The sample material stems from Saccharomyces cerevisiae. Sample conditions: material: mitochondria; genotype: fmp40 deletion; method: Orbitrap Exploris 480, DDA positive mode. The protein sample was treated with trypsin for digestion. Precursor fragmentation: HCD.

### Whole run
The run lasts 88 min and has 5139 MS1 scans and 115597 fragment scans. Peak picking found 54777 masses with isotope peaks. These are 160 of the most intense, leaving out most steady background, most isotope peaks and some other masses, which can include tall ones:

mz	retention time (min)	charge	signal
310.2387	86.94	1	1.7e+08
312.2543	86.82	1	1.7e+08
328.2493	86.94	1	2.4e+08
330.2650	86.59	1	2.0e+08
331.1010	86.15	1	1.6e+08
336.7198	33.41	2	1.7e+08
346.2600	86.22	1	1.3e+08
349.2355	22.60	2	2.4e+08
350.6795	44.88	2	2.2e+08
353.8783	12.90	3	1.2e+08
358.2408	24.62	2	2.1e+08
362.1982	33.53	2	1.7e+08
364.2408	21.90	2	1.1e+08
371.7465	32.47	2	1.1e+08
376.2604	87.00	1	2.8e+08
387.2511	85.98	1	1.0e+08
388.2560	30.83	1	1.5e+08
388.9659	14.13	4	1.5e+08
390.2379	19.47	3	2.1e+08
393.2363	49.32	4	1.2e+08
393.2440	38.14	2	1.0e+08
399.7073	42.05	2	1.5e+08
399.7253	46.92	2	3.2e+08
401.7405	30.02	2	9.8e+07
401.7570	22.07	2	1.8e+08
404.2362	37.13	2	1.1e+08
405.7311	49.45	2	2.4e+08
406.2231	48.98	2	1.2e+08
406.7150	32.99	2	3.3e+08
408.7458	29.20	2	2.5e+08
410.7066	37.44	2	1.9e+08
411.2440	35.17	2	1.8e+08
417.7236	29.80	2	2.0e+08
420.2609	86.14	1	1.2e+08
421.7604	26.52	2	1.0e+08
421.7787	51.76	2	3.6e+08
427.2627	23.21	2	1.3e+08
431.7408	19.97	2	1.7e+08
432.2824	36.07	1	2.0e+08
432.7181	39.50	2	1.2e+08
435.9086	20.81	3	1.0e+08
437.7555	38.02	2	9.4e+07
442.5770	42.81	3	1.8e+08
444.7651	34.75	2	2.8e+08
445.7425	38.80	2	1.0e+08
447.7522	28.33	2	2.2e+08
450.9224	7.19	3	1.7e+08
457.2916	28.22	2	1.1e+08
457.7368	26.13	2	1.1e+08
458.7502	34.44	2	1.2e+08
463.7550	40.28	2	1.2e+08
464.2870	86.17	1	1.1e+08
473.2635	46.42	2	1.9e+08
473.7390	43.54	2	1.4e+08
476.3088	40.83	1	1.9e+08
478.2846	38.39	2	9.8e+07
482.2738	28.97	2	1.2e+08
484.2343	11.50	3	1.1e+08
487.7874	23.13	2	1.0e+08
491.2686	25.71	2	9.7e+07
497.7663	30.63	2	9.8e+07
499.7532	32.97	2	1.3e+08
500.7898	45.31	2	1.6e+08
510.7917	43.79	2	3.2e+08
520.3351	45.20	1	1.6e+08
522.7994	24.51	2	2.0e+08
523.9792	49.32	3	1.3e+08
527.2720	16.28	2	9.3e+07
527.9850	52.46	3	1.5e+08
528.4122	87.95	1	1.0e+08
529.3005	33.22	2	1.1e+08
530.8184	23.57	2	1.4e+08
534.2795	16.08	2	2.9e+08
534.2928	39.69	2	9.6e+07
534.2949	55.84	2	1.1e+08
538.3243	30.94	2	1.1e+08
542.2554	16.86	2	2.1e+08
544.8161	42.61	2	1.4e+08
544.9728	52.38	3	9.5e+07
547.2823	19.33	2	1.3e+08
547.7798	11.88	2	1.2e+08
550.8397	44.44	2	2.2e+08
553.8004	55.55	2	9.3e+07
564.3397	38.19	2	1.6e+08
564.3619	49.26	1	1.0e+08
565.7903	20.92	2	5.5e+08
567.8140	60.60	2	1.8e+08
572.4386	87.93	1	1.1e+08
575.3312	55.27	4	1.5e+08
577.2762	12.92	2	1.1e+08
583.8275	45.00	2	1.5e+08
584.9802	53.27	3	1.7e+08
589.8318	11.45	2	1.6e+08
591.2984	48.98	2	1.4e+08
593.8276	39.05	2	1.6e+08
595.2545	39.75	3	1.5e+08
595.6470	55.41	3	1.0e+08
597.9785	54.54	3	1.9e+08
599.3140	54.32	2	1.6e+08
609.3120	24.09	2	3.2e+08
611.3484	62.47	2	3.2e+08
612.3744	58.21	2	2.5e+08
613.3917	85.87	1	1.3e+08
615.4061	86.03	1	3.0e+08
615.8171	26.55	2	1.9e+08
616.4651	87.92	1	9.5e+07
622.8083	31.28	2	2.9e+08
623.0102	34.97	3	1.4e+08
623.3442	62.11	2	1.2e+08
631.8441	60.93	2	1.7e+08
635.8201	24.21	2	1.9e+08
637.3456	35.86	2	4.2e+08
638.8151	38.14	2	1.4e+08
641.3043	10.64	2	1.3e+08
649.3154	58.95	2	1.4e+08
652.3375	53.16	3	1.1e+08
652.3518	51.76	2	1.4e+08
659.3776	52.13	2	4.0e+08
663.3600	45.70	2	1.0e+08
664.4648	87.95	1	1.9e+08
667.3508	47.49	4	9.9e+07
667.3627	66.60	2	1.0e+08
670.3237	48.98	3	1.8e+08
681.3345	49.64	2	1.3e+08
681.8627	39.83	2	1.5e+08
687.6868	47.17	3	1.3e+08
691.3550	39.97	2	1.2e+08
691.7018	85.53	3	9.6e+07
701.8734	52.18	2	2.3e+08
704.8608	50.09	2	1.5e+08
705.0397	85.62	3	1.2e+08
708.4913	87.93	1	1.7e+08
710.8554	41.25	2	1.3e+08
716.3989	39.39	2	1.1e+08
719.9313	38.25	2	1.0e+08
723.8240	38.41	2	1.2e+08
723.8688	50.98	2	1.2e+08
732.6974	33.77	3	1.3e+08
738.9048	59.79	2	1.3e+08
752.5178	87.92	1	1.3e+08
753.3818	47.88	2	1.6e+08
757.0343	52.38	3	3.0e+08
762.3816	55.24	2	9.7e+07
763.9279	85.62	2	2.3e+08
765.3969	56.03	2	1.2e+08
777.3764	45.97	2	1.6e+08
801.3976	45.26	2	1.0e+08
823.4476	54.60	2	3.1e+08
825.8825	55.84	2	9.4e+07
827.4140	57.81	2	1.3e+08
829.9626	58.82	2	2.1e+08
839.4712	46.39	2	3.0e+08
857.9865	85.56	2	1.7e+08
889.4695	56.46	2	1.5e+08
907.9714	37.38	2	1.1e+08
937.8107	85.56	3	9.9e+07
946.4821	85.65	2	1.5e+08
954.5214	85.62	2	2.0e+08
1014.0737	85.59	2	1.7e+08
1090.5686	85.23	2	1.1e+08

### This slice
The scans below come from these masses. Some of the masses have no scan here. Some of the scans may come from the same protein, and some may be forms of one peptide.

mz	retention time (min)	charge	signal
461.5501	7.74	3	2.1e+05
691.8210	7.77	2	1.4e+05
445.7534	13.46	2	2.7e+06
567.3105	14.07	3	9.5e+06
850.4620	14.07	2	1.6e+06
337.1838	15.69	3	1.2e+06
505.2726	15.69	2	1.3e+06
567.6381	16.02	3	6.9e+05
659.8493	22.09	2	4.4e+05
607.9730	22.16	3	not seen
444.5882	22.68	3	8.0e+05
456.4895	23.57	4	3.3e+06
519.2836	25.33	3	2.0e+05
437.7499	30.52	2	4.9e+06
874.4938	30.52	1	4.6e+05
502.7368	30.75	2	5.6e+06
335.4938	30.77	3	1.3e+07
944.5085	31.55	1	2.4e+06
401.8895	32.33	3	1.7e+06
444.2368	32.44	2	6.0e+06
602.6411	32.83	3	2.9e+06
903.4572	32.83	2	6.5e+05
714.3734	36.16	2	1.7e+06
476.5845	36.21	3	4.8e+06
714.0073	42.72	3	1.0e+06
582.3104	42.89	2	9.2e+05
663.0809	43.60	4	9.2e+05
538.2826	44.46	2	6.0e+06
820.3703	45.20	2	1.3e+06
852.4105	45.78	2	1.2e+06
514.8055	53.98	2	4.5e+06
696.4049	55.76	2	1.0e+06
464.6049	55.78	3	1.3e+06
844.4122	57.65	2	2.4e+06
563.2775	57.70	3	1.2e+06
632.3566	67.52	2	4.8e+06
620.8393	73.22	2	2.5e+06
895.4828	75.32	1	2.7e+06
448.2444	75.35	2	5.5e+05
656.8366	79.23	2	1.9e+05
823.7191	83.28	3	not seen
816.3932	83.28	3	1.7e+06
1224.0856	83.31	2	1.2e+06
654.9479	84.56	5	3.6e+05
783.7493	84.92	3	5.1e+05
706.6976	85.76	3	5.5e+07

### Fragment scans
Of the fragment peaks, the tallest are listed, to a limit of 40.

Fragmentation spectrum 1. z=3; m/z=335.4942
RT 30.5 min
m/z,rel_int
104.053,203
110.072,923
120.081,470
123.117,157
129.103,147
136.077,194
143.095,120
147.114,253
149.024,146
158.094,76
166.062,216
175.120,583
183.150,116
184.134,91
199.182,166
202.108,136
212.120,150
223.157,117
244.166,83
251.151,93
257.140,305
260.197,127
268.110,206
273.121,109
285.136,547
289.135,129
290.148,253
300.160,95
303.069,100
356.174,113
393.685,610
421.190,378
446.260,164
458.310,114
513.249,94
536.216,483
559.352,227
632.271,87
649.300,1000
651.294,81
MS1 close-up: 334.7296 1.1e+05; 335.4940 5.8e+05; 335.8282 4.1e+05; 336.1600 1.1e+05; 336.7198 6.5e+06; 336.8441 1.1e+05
Candidates:
- AFHLDMDR (firm)
From: Protein CBP3, mitochondrial (CBP3, P21560)
Matched peaks: 175.120 -> y1, 290.148 -> y2, 421.190 -> y3, 536.216 -> y4, 649.300 -> y5, 393.685 -> y6^2+, 356.174 -> b3, 158.094 -> y1-NH3, 273.121 -> y2-NH3, 632.271 -> y5-NH3, 223.157 -> internal HL-CO, 251.151 -> internal HL, 257.140 -> internal FH-CO, 285.136 -> internal FH, 513.249 -> internal FHLD, 104.053 -> immonium M, 110.072 -> immonium H, 120.081 -> immonium F

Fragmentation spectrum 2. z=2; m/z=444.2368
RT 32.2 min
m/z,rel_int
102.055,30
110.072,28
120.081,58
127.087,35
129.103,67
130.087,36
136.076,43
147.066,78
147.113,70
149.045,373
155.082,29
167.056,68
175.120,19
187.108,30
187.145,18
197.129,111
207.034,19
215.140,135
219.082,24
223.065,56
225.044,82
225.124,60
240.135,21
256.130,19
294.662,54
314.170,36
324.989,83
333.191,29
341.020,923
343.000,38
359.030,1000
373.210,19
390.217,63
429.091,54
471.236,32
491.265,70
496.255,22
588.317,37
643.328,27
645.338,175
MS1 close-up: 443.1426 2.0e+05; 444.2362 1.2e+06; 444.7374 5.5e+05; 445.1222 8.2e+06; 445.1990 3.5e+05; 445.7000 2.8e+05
Candidates:
- ELGPTGWK (firm)
From: Large ribosomal subunit protein bL28m (MRPL24, P36525)
Matched peaks: 147.113 -> y1, 333.191 -> y2, 390.217 -> y3, 491.265 -> y4, 588.317 -> y5, 294.662 -> y5^2+, 645.338 -> y6, 129.103 -> y1-H2O, 130.087 -> y1-NH3, 314.170 -> y6-H2O^2+, 225.124 -> b2-H2O, 102.055 -> a1, 215.140 -> a2

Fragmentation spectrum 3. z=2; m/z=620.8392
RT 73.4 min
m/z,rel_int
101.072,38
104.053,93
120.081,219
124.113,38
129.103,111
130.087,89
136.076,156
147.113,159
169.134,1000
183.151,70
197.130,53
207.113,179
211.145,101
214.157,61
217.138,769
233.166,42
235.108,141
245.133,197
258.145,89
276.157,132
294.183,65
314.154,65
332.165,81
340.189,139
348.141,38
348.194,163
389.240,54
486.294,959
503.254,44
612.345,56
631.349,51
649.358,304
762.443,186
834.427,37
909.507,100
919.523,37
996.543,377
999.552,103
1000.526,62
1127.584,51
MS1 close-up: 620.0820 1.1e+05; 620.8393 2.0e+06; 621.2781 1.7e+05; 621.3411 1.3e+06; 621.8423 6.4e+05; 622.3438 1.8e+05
Candidates:
- LMSFLYPLEK (firm)
From: Large ribosomal subunit protein bL28m (MRPL24, P36525)
Matched peaks: 147.113 -> y1, 276.157 -> y2, 389.240 -> y3, 486.294 -> y4, 649.358 -> y5, 762.443 -> y6, 909.507 -> y7, 996.543 -> y8, 1127.584 -> y9, 245.133 -> b2, 332.165 -> b3, 129.103 -> y1-H2O, 130.087 -> y1-NH3, 258.145 -> y2-H2O, 631.349 -> y5-H2O, 314.154 -> b3-H2O, 834.427 -> b7-H2O, 217.138 -> a2, 183.151 -> internal PL-CO, 207.113 -> internal SF-CO, 211.145 -> internal PL, 235.108 -> internal SF, 340.189 -> internal PLE, 348.194 -> internal SFL, 503.254 -> internal YPLE, 104.053 -> immonium M, 120.081 -> immonium F, 136.076 -> immonium Y

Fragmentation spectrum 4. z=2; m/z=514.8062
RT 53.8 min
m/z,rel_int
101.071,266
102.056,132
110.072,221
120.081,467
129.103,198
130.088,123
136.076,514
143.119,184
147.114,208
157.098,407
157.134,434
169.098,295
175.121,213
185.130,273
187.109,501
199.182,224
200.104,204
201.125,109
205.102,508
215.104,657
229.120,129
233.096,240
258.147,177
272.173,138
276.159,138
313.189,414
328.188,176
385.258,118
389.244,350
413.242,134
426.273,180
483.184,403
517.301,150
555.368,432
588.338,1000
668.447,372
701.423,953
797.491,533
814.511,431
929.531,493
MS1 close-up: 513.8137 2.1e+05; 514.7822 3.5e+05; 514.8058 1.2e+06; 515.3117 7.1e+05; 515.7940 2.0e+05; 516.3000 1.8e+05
Candidates:
- VDILAQIEK (firm)
From: MIOREX complex component 3 (MRX3, P38172)
Matched peaks: 147.114 -> y1, 276.159 -> y2, 389.244 -> y3, 517.301 -> y4, 588.338 -> y5, 701.423 -> y6, 814.511 -> y7, 929.531 -> y8, 215.104 -> b2, 328.188 -> b3, 129.103 -> y1-H2O, 130.088 -> y1-NH3, 258.147 -> y2-H2O, 797.491 -> y7-NH3, 187.109 -> a2, 157.134 -> internal LA-CO, 185.130 -> internal LA, 200.104 -> internal AQ, 201.125 -> internal DI-CO, 229.120 -> internal DI, 313.189 -> internal LAQ, 413.242 -> internal DILA, 426.273 -> internal ILAQ, 101.071 -> immonium Q, 102.056 -> immonium E

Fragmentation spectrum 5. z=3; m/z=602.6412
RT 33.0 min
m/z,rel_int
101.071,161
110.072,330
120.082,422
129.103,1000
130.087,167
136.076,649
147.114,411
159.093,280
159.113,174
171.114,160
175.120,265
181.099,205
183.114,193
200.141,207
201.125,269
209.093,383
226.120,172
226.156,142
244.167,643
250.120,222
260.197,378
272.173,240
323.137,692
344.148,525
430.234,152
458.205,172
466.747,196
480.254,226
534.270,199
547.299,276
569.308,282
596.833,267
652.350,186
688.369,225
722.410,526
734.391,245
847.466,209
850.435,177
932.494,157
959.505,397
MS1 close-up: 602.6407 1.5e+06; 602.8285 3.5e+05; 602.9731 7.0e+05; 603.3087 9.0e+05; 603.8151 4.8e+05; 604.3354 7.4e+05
Candidates:
- (pyro)-QPNYQVGDAKPLHMPK (good)
From: Large ribosomal subunit protein bL28m (MRPL24, P36525)
Matched peaks: 147.114 -> y1, 244.167 -> y2, 722.410 -> y6, 547.299 -> y10^2+, 596.833 -> y11^2+, 209.093 -> b2, 323.137 -> b3, 129.103 -> y1-H2O, 130.087 -> y1-NH3, 226.156 -> y2-H2O, 652.350 -> y12-NH3^2+, 181.099 -> a2, 101.071 -> immonium Q, 110.072 -> immonium H, 136.076 -> immonium Y

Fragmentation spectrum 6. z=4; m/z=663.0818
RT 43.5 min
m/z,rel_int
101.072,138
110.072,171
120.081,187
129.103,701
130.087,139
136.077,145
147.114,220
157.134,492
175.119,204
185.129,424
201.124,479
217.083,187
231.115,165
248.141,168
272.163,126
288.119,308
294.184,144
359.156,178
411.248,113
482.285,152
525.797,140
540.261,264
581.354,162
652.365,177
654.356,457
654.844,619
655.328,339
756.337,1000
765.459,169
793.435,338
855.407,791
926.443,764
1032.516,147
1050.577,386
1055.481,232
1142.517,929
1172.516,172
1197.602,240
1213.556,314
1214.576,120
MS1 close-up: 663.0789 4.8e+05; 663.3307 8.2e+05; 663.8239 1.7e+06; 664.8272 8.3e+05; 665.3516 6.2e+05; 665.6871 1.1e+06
Candidates:
- DIELRGEEDDIKWEQPDVAHVR (good)
From: COX3 mRNA-specific translational activator PET494 (PET494, P07390)
Matched peaks: 175.119 -> y1, 411.248 -> y3, 482.285 -> y4, 581.354 -> y5, 793.435 -> y7, 1172.516 -> b10, 201.124 -> a2, 101.072 -> immonium Q, 110.072 -> immonium H
Probable co-eluting peptide: IASEAVTDSMFR/2 at m/z 663.82, with 185.129 -> b2, 272.163 -> b3, 540.261 -> y4, 756.337 -> y6, 855.407 -> y7, 926.443 -> y8, 1055.481 -> y9, 1142.517 -> y10, 1213.556 -> y11

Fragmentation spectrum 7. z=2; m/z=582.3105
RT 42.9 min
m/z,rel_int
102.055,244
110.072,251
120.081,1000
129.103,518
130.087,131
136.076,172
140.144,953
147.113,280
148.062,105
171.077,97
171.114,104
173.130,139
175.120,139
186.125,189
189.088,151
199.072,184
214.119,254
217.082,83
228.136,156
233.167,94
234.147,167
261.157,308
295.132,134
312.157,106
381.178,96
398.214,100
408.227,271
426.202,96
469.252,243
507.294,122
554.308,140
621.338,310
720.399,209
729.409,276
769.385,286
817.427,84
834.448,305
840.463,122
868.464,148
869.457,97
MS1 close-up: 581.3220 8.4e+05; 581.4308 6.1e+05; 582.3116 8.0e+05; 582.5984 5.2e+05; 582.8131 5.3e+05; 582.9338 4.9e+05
Candidates:
- ESINVNVFNK (firm)
From: Mitochondrial 15S rRNA processing factor CCM1 (CCM1, P48237)
Matched peaks: 147.113 -> y1, 261.157 -> y2, 408.227 -> y3, 507.294 -> y4, 621.338 -> y5, 720.399 -> y6, 834.448 -> y7, 217.082 -> b2, 129.103 -> y1-H2O, 130.087 -> y1-NH3, 817.427 -> y7-NH3, 199.072 -> b2-H2O, 312.157 -> b3-H2O, 426.202 -> b4-H2O, 102.055 -> a1, 189.088 -> a2, 186.125 -> internal NV-CO, 214.119 -> internal NV, 228.136 -> internal IN, 120.081 -> immonium F

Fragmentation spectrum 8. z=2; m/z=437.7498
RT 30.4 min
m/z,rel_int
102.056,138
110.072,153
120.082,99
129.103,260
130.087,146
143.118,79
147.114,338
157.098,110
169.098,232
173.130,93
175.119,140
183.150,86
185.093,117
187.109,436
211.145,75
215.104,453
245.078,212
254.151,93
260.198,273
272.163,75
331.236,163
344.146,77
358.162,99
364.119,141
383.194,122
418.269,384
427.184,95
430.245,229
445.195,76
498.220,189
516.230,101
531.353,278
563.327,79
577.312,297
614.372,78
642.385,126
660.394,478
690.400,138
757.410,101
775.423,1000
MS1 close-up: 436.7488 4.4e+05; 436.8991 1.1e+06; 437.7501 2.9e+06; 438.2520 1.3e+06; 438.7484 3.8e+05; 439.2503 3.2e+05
Candidates:
- VDELSALK (firm)
From: tRNA threonylcarbamoyladenosine dehydratase 2 (TCD2, P36101)
Matched peaks: 147.114 -> y1, 260.198 -> y2, 331.236 -> y3, 418.269 -> y4, 531.353 -> y5, 660.394 -> y6, 775.423 -> y7, 215.104 -> b2, 344.146 -> b3, 129.103 -> y1-H2O, 130.087 -> y1-NH3, 642.385 -> y6-H2O, 757.410 -> y7-H2O, 187.109 -> a2, 245.078 -> internal DE, 254.151 -> internal LSA-H2O, 272.163 -> internal LSA, 358.162 -> internal DEL, 445.195 -> internal DELS, 102.056 -> immonium E

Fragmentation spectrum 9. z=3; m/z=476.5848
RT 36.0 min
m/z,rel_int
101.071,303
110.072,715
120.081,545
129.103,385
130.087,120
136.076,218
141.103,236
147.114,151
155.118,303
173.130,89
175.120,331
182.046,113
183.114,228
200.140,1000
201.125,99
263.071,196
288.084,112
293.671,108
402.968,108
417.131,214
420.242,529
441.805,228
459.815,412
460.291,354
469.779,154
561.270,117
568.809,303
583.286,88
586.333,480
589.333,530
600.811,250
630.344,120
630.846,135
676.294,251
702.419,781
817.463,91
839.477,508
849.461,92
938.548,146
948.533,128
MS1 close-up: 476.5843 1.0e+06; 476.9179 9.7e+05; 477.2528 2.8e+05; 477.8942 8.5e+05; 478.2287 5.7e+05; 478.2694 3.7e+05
Candidates:
- NIDM(ox)VHLESVVR (firm)
From: Protein CBP3, mitochondrial (CBP3, P21560)
Matched peaks: 175.120 -> y1, 460.291 -> y4, 589.333 -> y5, 702.419 -> y6, 839.477 -> y7, 420.242 -> y7^2+, 938.548 -> y8, 469.779 -> y8^2+, 600.811 -> y10^2+, 568.809 -> y10-CH4SO^2+, 200.140 -> a2, 263.071 -> internal DM(ox), 110.072 -> immonium H

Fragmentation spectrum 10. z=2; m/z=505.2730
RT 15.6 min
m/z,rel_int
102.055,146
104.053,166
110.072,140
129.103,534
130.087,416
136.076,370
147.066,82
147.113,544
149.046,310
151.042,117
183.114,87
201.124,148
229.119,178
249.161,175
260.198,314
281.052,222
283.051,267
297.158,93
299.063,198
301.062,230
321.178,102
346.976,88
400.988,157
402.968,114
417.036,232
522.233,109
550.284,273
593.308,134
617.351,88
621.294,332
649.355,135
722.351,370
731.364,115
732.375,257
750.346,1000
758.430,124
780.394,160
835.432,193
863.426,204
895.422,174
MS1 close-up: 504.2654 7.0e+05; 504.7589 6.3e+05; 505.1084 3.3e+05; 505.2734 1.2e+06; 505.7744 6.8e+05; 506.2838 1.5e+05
Candidates:
- SRDYVELK (good)
From: Prohibitin-2 (PHB2, P50085)
Matched peaks: 147.113 -> y1, 260.198 -> y2, 522.233 -> b4, 750.346 -> b6, 863.426 -> b7, 129.103 -> y1-H2O, 130.087 -> y1-NH3, 722.351 -> a6, 835.432 -> a7, 102.055 -> immonium E, 136.076 -> immonium Y
Probable co-eluting peptide: LDMVTQSSK/2 at m/z 504.76, with 229.119 -> b2, 321.178 -> y3, 550.284 -> y5, 649.355 -> y6, 780.394 -> y7, 895.422 -> y8

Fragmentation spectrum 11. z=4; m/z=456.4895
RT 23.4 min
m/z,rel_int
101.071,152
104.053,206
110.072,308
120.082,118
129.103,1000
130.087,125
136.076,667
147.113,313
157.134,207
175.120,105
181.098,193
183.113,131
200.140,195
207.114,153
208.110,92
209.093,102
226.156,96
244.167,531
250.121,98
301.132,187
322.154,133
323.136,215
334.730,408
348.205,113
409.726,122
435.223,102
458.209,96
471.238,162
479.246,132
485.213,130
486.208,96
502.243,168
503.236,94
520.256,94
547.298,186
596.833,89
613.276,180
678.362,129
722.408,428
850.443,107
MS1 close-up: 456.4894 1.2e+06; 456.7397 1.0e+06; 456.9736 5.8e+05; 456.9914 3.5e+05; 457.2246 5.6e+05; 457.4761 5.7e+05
Against scan 5, the neutral mass is about 17.03 Da heavier. The peaks in common include that scan's y1, y2, y6, y10^2+ and y11^2+.
Candidates:
- QPNYQVGDAKPLHMPK (good)
From: Large ribosomal subunit protein bL28m (MRPL24, P36525)
Matched peaks: 147.113 -> y1, 244.167 -> y2, 722.408 -> y6, 547.298 -> y10^2+, 596.833 -> y11^2+, 129.103 -> y1-H2O, 130.087 -> y1-NH3, 226.156 -> y2-H2O, 208.110 -> b2-H2O, 209.093 -> b2-NH3, 322.154 -> b3-H2O, 323.136 -> b3-NH3, 485.213 -> b4-H2O, 613.276 -> b5-H2O, 101.071 -> a1, 200.140 -> internal AK, 348.205 -> internal PLH, 479.246 -> internal PLHM, 104.053 -> immonium M, 110.072 -> immonium H, 136.076 -> immonium Y

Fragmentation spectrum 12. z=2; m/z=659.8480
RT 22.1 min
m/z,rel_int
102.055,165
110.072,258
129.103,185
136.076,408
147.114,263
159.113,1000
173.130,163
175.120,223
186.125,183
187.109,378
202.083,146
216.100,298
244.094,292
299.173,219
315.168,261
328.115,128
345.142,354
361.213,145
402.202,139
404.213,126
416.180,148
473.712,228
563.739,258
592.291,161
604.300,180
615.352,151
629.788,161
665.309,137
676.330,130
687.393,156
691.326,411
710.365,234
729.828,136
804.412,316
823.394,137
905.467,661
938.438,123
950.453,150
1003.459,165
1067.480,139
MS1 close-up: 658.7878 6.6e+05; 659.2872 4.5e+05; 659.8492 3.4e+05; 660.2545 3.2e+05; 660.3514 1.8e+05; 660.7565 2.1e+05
Candidates:
- LSNVTLSAEQEK (firm)
From: Uncharacterized protein YPL245W (YPL245W, Q12179)
Matched peaks: 147.114 -> y1, 404.213 -> y3, 604.300 -> y5, 691.326 -> y6, 804.412 -> y7, 905.467 -> y8, 315.168 -> b3, 129.103 -> y1-H2O, 173.130 -> a2, 402.202 -> internal SNVT, 416.180 -> internal SAEQ, 102.055 -> immonium E

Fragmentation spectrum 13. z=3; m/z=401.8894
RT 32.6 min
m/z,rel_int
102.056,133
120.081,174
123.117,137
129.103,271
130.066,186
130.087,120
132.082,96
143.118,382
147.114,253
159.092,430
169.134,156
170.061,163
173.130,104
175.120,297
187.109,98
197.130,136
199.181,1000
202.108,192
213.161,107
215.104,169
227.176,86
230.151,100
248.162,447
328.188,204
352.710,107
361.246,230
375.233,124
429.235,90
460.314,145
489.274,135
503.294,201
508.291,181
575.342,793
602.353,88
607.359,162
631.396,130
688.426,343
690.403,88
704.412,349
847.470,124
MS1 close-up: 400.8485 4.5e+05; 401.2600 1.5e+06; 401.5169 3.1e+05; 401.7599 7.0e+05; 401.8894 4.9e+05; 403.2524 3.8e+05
Candidates:
- GLWSETLNRK (fair)
- KGLWSETLNR (speculative)
More than one sequence is compatible with the scan.
From: Large ribosomal subunit protein bL28m (MRPL24, P36525), if the peptide is right
Matched peaks, assuming the first: 147.114 -> y1, 631.396 -> y5, 847.470 -> y7, 129.103 -> y1-H2O, 130.087 -> y1-NH3, 143.118 -> a2, 102.056 -> immonium E, 159.092 -> immonium W

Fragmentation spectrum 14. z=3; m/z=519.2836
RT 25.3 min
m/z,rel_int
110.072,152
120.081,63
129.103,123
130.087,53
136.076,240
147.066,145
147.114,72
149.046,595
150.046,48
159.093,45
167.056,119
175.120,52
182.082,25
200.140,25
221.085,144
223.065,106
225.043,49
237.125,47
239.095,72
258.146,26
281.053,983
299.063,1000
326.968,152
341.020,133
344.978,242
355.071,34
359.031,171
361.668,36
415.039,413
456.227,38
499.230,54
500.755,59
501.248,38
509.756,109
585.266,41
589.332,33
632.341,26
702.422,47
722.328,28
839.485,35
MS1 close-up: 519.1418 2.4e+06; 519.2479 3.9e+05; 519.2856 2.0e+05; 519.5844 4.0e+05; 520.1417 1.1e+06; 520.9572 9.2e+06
Compared with scan 9, this peptide measures about 128.10 Da heavier. The peaks in common include scan 9's y1, y5, y6 and y7.
Candidates:
- KNIDM(ox)VHLESVVR (good)
From: Protein CBP3, mitochondrial (CBP3, P21560)
Matched peaks: 175.120 -> y1, 589.332 -> y5, 702.422 -> y6, 839.485 -> y7, 110.072 -> immonium H

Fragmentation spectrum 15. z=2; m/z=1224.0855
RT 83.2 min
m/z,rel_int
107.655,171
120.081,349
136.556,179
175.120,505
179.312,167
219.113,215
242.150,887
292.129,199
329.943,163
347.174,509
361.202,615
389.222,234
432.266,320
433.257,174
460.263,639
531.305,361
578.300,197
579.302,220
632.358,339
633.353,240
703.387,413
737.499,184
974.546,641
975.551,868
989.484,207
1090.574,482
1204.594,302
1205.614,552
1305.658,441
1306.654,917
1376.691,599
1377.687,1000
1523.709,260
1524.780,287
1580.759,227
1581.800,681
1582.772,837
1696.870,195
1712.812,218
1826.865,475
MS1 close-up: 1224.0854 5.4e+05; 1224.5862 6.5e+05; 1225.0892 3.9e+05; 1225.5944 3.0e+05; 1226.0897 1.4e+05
Candidates:
- GAIFAYDEGFATDDGTLATAVWR (firm)
From: Protein CBP3, mitochondrial (CBP3, P21560)
Matched peaks: 175.120 -> y1, 361.202 -> y2, 531.305 -> y4, 632.358 -> y5, 703.387 -> y6, 974.546 -> y9, 1204.594 -> y11, 1305.658 -> y12, 1376.691 -> y13, 1580.759 -> y15, 242.150 -> b3, 389.222 -> b4, 460.263 -> b5, 432.266 -> a5, 120.081 -> immonium F, 1377.687 -> y13 M+1

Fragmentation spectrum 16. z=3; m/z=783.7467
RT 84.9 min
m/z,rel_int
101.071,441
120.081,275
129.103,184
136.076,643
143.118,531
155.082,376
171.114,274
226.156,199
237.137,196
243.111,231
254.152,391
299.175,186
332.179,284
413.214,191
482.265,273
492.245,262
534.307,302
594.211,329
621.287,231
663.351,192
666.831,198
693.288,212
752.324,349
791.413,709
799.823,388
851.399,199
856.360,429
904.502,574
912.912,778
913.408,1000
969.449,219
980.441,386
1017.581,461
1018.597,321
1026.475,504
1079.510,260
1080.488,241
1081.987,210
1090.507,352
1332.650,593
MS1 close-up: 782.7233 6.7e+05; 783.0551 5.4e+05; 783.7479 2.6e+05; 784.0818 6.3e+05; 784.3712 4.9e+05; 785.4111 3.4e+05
Candidates:
- HVPTVEQLLPGVVEVMEGSNSK (firm)
From: ATP synthase subunit delta, mitochondrial (ATP16, Q12165)
Matched peaks: 492.245 -> y5, 621.287 -> y6, 752.324 -> y7, 851.399 -> y8, 980.441 -> y9, 1079.510 -> y10, 1332.650 -> y13, 666.831 -> y13^2+, 237.137 -> b2, 534.307 -> b5, 663.351 -> b6, 332.179 -> b6^2+, 791.413 -> b7, 904.502 -> b8, 1017.581 -> b9, 129.103 -> y1-H2O, 254.152 -> internal PGV, 482.265 -> internal PGVVE, 101.071 -> immonium Q

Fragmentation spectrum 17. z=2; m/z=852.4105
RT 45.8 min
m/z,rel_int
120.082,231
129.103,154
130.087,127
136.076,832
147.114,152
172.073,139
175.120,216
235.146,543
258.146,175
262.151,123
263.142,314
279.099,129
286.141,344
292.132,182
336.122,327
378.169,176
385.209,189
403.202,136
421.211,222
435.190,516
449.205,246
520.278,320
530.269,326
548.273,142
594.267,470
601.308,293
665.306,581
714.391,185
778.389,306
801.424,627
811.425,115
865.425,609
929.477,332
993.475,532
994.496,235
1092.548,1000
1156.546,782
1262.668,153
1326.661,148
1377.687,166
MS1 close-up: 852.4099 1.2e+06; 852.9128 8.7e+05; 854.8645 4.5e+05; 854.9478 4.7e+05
Candidates:
- VYDGIYQSLAGQM(ox)SR (firm)
From: tRNA threonylcarbamoyladenosine dehydratase 2 (TCD2, P36101)
Matched peaks: 175.120 -> y1, 262.151 -> y2, 594.267 -> y5, 665.306 -> y6, 778.389 -> y7, 865.425 -> y8, 993.475 -> y9, 1156.546 -> y10, 1326.661 -> y12, 263.142 -> b2, 378.169 -> b3, 435.190 -> b4, 548.273 -> b5, 601.308 -> y6-CH4SO, 714.391 -> y7-CH4SO, 801.424 -> y8-CH4SO, 1377.687 -> y13-CH4SO, 530.269 -> b5-H2O, 1092.548 -> b10-H2O, 235.146 -> a2, 520.278 -> a5, 279.099 -> internal YD, 286.141 -> internal DGI, 292.132 -> internal YQ, 336.122 -> internal YDG, 449.205 -> internal YDGI, 136.076 -> immonium Y

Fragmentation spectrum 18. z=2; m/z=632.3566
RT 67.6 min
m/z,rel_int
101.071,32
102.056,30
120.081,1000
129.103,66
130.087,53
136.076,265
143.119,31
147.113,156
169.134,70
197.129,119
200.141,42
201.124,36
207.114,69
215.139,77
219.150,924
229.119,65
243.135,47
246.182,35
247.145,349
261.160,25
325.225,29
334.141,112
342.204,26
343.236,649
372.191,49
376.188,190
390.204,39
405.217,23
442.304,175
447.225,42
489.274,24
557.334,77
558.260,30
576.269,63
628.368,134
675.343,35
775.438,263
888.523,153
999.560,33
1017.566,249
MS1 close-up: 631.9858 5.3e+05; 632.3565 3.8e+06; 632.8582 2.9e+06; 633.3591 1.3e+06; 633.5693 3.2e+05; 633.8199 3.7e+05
Candidates:
- FVELFADVPVK (firm)
From: Large ribosomal subunit protein bL28m (MRPL24, P36525)
Matched peaks: 147.113 -> y1, 246.182 -> y2, 343.236 -> y3, 442.304 -> y4, 557.334 -> y5, 628.368 -> y6, 775.438 -> y7, 888.523 -> y8, 1017.566 -> y9, 247.145 -> b2, 376.188 -> b3, 489.274 -> b4, 129.103 -> y1-H2O, 130.087 -> y1-NH3, 325.225 -> y3-H2O, 999.560 -> y9-H2O, 219.150 -> a2, 169.134 -> internal VP-CO, 197.129 -> internal VP, 201.124 -> internal VE-CO, 215.139 -> internal EL-CO, 229.119 -> internal VE, 243.135 -> internal EL, 261.160 -> internal LF, 334.141 -> internal FAD, 342.204 -> internal VEL, 372.191 -> internal ELF-H2O, 390.204 -> internal ELF, 447.225 -> internal LFAD, 102.056 -> immonium E, 120.081 -> immonium F

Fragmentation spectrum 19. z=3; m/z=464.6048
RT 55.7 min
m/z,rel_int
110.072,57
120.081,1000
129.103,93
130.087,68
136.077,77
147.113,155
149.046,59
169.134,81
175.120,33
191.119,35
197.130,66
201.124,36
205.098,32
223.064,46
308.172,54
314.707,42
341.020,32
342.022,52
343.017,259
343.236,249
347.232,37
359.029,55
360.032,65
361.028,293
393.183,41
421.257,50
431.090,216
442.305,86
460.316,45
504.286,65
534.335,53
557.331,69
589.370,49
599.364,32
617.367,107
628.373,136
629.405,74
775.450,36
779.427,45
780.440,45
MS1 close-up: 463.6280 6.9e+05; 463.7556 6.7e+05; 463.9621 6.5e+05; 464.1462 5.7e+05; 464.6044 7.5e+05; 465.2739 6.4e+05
Compared with scan 18, the neutral mass is about 128.09 Da heavier. The peaks in common include that scan's y1, y3, y4, y5, y6 and y7. Moved by the same mass: scan 18's b3 to 504.286 (b4 here), b4 to 617.367 (b5 here).
Candidates:
- KFVELFADVPVK (firm)
From: Large ribosomal subunit protein bL28m (MRPL24, P36525)
Matched peaks: 147.113 -> y1, 343.236 -> y3, 442.305 -> y4, 557.331 -> y5, 628.373 -> y6, 775.450 -> y7, 504.286 -> b4, 617.367 -> b5, 129.103 -> y1-H2O, 130.087 -> y1-NH3, 599.364 -> b5-H2O, 589.370 -> a5, 169.134 -> internal VP-CO, 197.130 -> internal VP, 120.081 -> immonium F

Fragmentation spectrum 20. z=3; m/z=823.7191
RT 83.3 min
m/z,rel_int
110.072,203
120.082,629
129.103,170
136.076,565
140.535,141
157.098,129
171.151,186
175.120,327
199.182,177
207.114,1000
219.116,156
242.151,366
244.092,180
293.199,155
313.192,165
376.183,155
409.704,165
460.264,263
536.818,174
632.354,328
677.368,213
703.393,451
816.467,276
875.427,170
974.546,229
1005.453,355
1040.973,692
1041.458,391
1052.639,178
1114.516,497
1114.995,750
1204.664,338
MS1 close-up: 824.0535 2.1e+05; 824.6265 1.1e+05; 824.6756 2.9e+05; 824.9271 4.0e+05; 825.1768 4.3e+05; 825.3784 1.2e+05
Candidates:
- GAIFAYDEGFATDDGTLATAVWR with a sodium ion in place of a proton (+21.982 Da) (unlocalised) (tentative)
From: Protein CBP3, mitochondrial (CBP3, P21560), if the peptide is right
Matched peaks: 175.120 -> y1, 632.354 -> y5, 703.393 -> y6, 974.546 -> y9, 1005.453 -> y18^2+, 1040.973 -> y19^2+, 1114.516 -> y20^2+, 242.151 -> b3, 219.116 -> internal FA, 120.082 -> immonium F, 136.076 -> immonium Y

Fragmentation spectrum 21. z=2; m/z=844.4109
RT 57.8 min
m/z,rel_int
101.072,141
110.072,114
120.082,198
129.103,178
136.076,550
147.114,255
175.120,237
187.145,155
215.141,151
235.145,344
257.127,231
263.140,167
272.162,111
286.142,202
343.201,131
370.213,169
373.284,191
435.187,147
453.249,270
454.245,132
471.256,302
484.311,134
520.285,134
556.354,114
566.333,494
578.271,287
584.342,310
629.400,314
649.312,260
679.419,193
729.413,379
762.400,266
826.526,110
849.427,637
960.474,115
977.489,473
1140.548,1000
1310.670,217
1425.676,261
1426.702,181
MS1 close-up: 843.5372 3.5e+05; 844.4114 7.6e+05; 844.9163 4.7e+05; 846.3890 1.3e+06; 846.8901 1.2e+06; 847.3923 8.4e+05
Against scan 17, this peptide measures about 16.00 Da lighter. Shared peaks include that scan's b2, b4 and y1. Moved by the same mass: scan 17's y5 to 578.271, y6 to 649.312, y7 to 762.400, y8 to 849.427, y9 to 977.489.
Candidates:
- VYDGIYQSLAGQMSR (firm)
From: tRNA threonylcarbamoyladenosine dehydratase 2 (TCD2, P36101)
Matched peaks: 175.120 -> y1, 578.271 -> y5, 649.312 -> y6, 762.400 -> y7, 849.427 -> y8, 977.489 -> y9, 1140.548 -> y10, 1310.670 -> y12, 1425.676 -> y13, 263.140 -> b2, 435.187 -> b4, 960.474 -> y9-NH3, 235.145 -> a2, 257.127 -> internal AGQ, 272.162 -> internal SLA, 286.142 -> internal DGI, 370.213 -> internal LAGQ, 101.072 -> immonium Q, 136.076 -> immonium Y

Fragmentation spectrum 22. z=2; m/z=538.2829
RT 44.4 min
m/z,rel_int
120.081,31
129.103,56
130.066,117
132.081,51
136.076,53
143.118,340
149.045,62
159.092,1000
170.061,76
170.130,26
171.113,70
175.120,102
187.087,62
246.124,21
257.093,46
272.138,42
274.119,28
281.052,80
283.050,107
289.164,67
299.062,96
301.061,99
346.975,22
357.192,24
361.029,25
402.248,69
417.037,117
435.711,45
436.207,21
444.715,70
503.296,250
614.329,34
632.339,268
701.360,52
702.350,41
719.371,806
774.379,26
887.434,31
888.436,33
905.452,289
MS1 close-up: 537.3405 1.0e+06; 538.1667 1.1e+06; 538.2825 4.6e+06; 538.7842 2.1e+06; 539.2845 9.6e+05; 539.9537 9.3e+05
Candidates:
- GLWSETLNR (firm)
From: Large ribosomal subunit protein bL28m (MRPL24, P36525)
Matched peaks: 175.120 -> y1, 289.164 -> y2, 402.248 -> y3, 503.296 -> y4, 632.339 -> y5, 719.371 -> y6, 905.452 -> y7, 171.113 -> b2, 357.192 -> b3, 272.138 -> y2-NH3, 614.329 -> y5-H2O, 701.360 -> y6-H2O, 702.350 -> y6-NH3, 887.434 -> y7-H2O, 444.715 -> y7-NH3^2+, 143.118 -> a2, 246.124 -> internal WS-CO, 274.119 -> internal WS, 159.092 -> immonium W, 888.436 -> y7-H2O M+1

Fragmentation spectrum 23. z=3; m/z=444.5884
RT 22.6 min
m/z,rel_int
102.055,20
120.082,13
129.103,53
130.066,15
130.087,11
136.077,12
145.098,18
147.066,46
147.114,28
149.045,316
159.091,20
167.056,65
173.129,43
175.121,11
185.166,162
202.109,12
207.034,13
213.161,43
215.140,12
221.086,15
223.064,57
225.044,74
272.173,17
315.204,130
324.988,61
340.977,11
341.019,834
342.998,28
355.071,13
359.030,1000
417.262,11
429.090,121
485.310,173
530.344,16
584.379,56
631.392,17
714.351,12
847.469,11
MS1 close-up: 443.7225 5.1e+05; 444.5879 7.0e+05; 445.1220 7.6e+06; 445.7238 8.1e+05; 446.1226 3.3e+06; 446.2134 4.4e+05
Candidates:
- KGLWSETLNRK (good)
From: Large ribosomal subunit protein bL28m (MRPL24, P36525)
Matched peaks: 147.114 -> y1, 417.262 -> y3, 530.344 -> y4, 631.392 -> y5, 847.469 -> y7, 129.103 -> y1-H2O, 130.087 -> y1-NH3, 102.055 -> immonium E, 159.091 -> immonium W

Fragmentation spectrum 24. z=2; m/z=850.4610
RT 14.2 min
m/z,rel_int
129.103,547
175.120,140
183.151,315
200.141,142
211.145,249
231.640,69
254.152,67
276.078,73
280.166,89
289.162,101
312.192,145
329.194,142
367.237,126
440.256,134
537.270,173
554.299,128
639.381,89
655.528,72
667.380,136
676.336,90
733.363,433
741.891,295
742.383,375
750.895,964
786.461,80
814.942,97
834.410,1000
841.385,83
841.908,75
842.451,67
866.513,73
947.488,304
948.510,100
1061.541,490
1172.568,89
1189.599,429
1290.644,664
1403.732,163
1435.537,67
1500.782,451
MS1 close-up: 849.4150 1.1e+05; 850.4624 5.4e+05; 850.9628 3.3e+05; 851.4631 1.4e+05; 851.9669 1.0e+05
Candidates:
- AKPLTQNITGTANTNR (firm)
From: Large ribosomal subunit protein uL14m (MRPL38, P35996)
Matched peaks: 175.120 -> y1, 289.162 -> y2, 676.336 -> y6, 733.363 -> y7, 834.410 -> y8, 947.488 -> y9, 1061.541 -> y10, 1189.599 -> y11, 1290.644 -> y12, 1403.732 -> y13, 1500.782 -> y14, 750.895 -> y14^2+, 814.942 -> y15^2+, 200.141 -> b2, 639.381 -> b6, 866.513 -> b8, 1172.568 -> y11-NH3, 741.891 -> y14-H2O^2+, 742.383 -> y14-NH3^2+, 280.166 -> b3-NH3, 183.151 -> internal PL-CO, 211.145 -> internal PL, 312.192 -> internal PLT, 554.299 -> internal PLTQN, 667.380 -> internal PLTQNI

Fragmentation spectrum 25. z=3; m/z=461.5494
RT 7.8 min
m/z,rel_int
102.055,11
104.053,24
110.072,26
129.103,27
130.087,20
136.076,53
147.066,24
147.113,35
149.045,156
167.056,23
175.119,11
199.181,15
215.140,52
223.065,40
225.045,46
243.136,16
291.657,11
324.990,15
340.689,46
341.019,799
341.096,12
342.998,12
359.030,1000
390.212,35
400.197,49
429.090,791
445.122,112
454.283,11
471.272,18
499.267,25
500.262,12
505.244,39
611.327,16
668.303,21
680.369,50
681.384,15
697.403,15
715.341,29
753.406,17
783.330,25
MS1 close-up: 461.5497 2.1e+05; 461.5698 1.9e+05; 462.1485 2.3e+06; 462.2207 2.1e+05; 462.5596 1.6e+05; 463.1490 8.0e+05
Candidates:
- RENVTDYDSQR (good)
From: COX3 mRNA-specific translational activator PET494 (PET494, P07390)
Matched peaks: 175.119 -> y1, 390.212 -> y3, 505.244 -> y4, 668.303 -> y5, 783.330 -> y6, 400.197 -> b3, 499.267 -> b4, 715.341 -> b6, 291.657 -> b5-H2O^2+, 471.272 -> a4, 102.055 -> immonium E, 136.076 -> immonium Y

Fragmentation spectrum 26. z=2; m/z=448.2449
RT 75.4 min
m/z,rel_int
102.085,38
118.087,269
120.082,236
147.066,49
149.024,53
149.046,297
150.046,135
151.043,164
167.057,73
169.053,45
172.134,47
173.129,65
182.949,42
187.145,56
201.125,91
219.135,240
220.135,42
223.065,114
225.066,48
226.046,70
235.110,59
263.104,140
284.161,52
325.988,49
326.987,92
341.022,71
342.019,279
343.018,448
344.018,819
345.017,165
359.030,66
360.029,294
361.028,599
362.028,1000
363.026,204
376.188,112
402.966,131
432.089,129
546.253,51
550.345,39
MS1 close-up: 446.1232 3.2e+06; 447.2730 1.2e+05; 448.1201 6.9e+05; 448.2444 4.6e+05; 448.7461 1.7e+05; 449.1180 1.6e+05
Candidates:
- FDLSTITV (firm)
From: Large ribosomal subunit protein bL28m (MRPL24, P36525)
Matched peaks: 118.087 -> y1, 219.135 -> y2, 263.104 -> b2, 376.188 -> b3, 201.125 -> y2-H2O, 546.253 -> b5-H2O, 235.110 -> a2, 120.082 -> immonium F

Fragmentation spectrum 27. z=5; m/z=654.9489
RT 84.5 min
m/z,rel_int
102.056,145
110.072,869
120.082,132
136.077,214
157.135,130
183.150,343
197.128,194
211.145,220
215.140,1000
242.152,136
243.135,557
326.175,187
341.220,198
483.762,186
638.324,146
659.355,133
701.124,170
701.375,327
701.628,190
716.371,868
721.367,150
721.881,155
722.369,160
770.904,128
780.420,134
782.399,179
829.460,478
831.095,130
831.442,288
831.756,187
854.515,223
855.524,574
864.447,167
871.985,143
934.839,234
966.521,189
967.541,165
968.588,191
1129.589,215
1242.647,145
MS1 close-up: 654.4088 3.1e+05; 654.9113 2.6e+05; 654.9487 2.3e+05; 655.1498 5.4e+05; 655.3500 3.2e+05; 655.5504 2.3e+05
Candidates:
- LEIDPLVFHDVNHGELTVIYHLGAELGNR (good)
From: MIOREX complex component 3 (MRX3, P38172)
Matched peaks: 659.355 -> y6, 716.371 -> y7, 829.460 -> y8, 966.521 -> y9, 483.762 -> y9^2+, 1129.589 -> y10, 1242.647 -> y11, 721.881 -> y13^2+, 831.095 -> y22^3+, 243.135 -> b2, 215.140 -> a2, 183.150 -> internal PL-CO, 211.145 -> internal PL, 242.152 -> internal LGA, 326.175 -> internal IDP, 102.056 -> immonium E, 110.072 -> immonium H, 120.082 -> immonium F, 136.077 -> immonium Y

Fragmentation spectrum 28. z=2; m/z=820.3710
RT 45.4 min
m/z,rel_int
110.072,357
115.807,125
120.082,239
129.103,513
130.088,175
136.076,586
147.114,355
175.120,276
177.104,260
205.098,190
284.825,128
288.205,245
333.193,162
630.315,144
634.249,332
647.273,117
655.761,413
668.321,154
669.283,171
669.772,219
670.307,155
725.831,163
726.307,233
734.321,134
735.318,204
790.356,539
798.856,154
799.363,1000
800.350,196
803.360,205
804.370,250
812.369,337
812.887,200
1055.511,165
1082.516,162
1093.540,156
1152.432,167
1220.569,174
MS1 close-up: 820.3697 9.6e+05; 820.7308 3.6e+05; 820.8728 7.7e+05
Candidates: no confident match

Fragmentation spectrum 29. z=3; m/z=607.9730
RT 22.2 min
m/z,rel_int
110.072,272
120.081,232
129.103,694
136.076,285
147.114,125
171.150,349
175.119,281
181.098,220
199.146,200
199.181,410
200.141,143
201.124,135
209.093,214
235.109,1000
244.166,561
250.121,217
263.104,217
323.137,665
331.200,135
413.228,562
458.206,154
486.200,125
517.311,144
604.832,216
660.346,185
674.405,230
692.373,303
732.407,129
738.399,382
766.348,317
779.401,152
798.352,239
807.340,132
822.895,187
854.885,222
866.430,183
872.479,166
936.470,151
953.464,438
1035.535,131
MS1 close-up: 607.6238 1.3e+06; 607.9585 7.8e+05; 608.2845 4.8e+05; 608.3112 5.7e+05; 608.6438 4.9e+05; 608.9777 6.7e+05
Relative to scan 5, the neutral mass is about 16.00 Da heavier. Recurring here: that scan's b2, b3, y1 and y2. Moved by the same mass, divided by the ion's charge: that scan's y6 to 738.399, y11^2+ to 604.832.
Candidates:
- (pyro)-QPNYQVGDAKPLHM(ox)PK (good)
From: Large ribosomal subunit protein bL28m (MRPL24, P36525)
Matched peaks: 147.114 -> y1, 244.166 -> y2, 738.399 -> y6, 604.832 -> y11^2+, 209.093 -> b2, 323.137 -> b3, 486.200 -> b4, 129.103 -> y1-H2O, 674.405 -> y6-CH4SO, 1035.535 -> y9-NH3, 660.346 -> y12-NH3^2+, 181.098 -> a2, 458.206 -> a4, 110.072 -> immonium H, 136.076 -> immonium Y
Probable co-eluting peptide: DFSSSPTYSPK/2 at m/z 608.28, with 263.104 -> b2, 331.200 -> y3, 779.401 -> y7, 866.430 -> y8, 953.464 -> y9

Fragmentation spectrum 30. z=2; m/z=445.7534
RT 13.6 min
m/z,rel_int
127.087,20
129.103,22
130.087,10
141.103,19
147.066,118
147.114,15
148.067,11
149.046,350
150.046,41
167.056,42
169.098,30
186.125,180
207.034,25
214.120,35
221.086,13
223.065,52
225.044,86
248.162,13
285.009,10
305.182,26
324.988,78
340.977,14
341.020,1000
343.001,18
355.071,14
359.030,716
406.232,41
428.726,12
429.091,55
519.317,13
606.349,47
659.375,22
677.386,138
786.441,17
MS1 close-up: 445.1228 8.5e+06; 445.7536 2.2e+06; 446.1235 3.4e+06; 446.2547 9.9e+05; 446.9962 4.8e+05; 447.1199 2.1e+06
Candidates:
- NVASLTGTK (firm)
From: Prohibitin-2 (PHB2, P50085)
Matched peaks: 147.114 -> y1, 248.162 -> y2, 305.182 -> y3, 406.232 -> y4, 519.317 -> y5, 606.349 -> y6, 677.386 -> y7, 214.120 -> b2, 129.103 -> y1-H2O, 130.087 -> y1-NH3, 659.375 -> y7-H2O, 186.125 -> a2

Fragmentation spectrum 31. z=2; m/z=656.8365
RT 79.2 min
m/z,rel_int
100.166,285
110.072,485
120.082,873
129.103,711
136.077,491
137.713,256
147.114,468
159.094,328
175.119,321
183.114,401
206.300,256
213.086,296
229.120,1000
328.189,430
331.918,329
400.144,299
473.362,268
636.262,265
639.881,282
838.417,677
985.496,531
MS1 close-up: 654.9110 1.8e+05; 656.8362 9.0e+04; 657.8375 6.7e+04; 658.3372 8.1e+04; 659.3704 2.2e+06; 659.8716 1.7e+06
Candidates:
- IDVFYDLWNK (good)
From: COX3 mRNA-specific translational activator PET494 (PET494, P07390)
Matched peaks: 147.114 -> y1, 838.417 -> y6, 985.496 -> y7, 229.120 -> b2, 328.189 -> b3, 129.103 -> y1-H2O, 120.082 -> immonium F, 136.077 -> immonium Y, 159.094 -> immonium W

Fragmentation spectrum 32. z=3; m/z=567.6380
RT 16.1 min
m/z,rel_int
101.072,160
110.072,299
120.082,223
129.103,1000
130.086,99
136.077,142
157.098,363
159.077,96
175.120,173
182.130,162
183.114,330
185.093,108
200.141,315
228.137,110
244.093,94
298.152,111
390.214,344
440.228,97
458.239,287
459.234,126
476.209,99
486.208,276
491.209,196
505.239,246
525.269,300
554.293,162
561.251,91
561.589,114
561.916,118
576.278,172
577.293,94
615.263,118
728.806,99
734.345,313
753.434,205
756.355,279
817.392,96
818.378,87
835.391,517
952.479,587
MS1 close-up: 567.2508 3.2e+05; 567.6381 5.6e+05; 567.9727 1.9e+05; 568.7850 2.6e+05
Compared with scan 24, this peptide measures about 0.98 Da heavier. The peaks in common include that scan's b2 and y1. Moved by the same mass: scan 24's y7 to 734.345, y8 to 835.391.
Candidates:
- AKPLTQNITGTAN(deam)TNR (good)
- AKPLTQNITGTANTN(deam)R (speculative)
Positional isomers that this scan does not fully resolve.
From: Large ribosomal subunit protein uL14m (MRPL38, P35996)
Matched peaks, assuming the first: 175.120 -> y1, 390.214 -> y3, 505.239 -> y4, 576.278 -> y5, 734.345 -> y7, 835.391 -> y8, 200.141 -> b2, 753.434 -> b7, 817.392 -> y8-H2O, 818.378 -> y8-NH3, 182.130 -> b2-H2O, 183.114 -> b2-NH3, 554.293 -> internal PLTQN, 101.072 -> immonium Q

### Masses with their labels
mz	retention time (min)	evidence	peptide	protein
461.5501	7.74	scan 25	RENVTDYDSQR	PET494
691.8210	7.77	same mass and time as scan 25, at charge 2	RENVTDYDSQR	PET494
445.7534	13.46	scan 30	NVASLTGTK	PHB2
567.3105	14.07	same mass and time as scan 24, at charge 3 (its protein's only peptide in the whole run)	AKPLTQNITGTANTNR	MRPL38 (rests on one peptide)
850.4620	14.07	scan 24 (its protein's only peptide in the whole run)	AKPLTQNITGTANTNR	MRPL38 (rests on one peptide)
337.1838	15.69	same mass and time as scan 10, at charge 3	SRDYVELK	PHB2
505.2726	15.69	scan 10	SRDYVELK	PHB2
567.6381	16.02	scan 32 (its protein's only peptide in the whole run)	AKPLTQNITGTAN(deam)TNR (site uncertain)	MRPL38 (rests on one peptide)
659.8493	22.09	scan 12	LSNVTLSAEQEK	YPL245W
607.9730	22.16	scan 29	(pyro)-QPNYQVGDAKPLHM(ox)PK	MRPL24
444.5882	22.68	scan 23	KGLWSETLNRK	MRPL24
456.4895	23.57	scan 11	QPNYQVGDAKPLHMPK	MRPL24
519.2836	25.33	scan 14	KNIDM(ox)VHLESVVR	CBP3
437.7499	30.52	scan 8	VDELSALK	TCD2
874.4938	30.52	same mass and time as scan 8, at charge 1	VDELSALK	TCD2
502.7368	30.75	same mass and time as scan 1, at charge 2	AFHLDMDR	CBP3
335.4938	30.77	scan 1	AFHLDMDR	CBP3
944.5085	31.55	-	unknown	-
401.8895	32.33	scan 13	GLWSETLNRK (uncertain)	MRPL24, if the peptide is right
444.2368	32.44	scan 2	ELGPTGWK	MRPL24
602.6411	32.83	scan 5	(pyro)-QPNYQVGDAKPLHMPK	MRPL24
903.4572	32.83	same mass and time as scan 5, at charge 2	(pyro)-QPNYQVGDAKPLHMPK	MRPL24
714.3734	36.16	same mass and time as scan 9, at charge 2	NIDM(ox)VHLESVVR	CBP3
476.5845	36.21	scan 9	NIDM(ox)VHLESVVR	CBP3
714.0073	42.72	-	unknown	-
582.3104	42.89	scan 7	ESINVNVFNK	CCM1
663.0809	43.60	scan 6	DIELRGEEDDIKWEQPDVAHVR	PET494
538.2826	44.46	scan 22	GLWSETLNR	MRPL24
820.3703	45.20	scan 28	unknown	-
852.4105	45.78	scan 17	VYDGIYQSLAGQM(ox)SR	TCD2
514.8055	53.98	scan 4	VDILAQIEK	MRX3
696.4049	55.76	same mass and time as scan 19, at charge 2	KFVELFADVPVK	MRPL24
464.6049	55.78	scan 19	KFVELFADVPVK	MRPL24
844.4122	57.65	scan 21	VYDGIYQSLAGQMSR	TCD2
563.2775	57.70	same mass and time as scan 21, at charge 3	VYDGIYQSLAGQMSR	TCD2
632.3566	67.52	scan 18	FVELFADVPVK	MRPL24
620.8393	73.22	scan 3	LMSFLYPLEK	MRPL24
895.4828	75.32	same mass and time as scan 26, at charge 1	FDLSTITV	MRPL24
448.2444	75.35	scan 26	FDLSTITV	MRPL24
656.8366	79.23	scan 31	IDVFYDLWNK	PET494
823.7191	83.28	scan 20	GAIFAYDEGFATDDGTLATAVWR and a sodium ion in place of a proton (+21.982 Da), position not fixed by the fragments (only a guess)	CBP3, if the peptide is right
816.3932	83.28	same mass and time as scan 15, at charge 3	GAIFAYDEGFATDDGTLATAVWR	CBP3
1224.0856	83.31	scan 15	GAIFAYDEGFATDDGTLATAVWR	CBP3
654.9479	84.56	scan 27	LEIDPLVFHDVNHGELTVIYHLGAELGNR	MRX3
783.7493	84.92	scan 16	HVPTVEQLLPGVVEVMEGSNSK	ATP16
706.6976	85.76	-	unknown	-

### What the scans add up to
- Scans 1, 9, 14 and 15: 4 peptides of Protein CBP3, mitochondrial (CBP3, P21560). These scans cover residues 102-109, 223-245 and 252-264 of its 335 residues. Scan 20 may belong here too.
- Scans 2, 3, 5, 11, 18, 19, 22, 23, 26 and 29: 8 peptides of Large ribosomal subunit protein bL28m (MRPL24, P36525). These scans cover residues 35-50, 103-113, 146-153, 206-215, 229-240 and 251-258 of its 258 residues. Scan 13 may belong here too.
- Scans 4 and 27: 2 peptides of MIOREX complex component 3 (MRX3, P38172). These scans cover residues 67-75 and 117-145 of its 270 residues.
- Scans 6, 25 and 31: 3 peptides of COX3 mRNA-specific translational activator PET494 (PET494, P07390). These scans cover residues 130-151, 180-190 and 243-252 of its 489 residues.
- Scans 8, 17 and 21: 2 peptides of tRNA threonylcarbamoyladenosine dehydratase 2 (TCD2, P36101). These scans cover residues 281-288 and 333-347 of its 447 residues.
- Scans 10 and 30: 2 peptides of Prohibitin-2 (PHB2, P50085). These scans cover residues 106-114 and 262-269 of its 310 residues.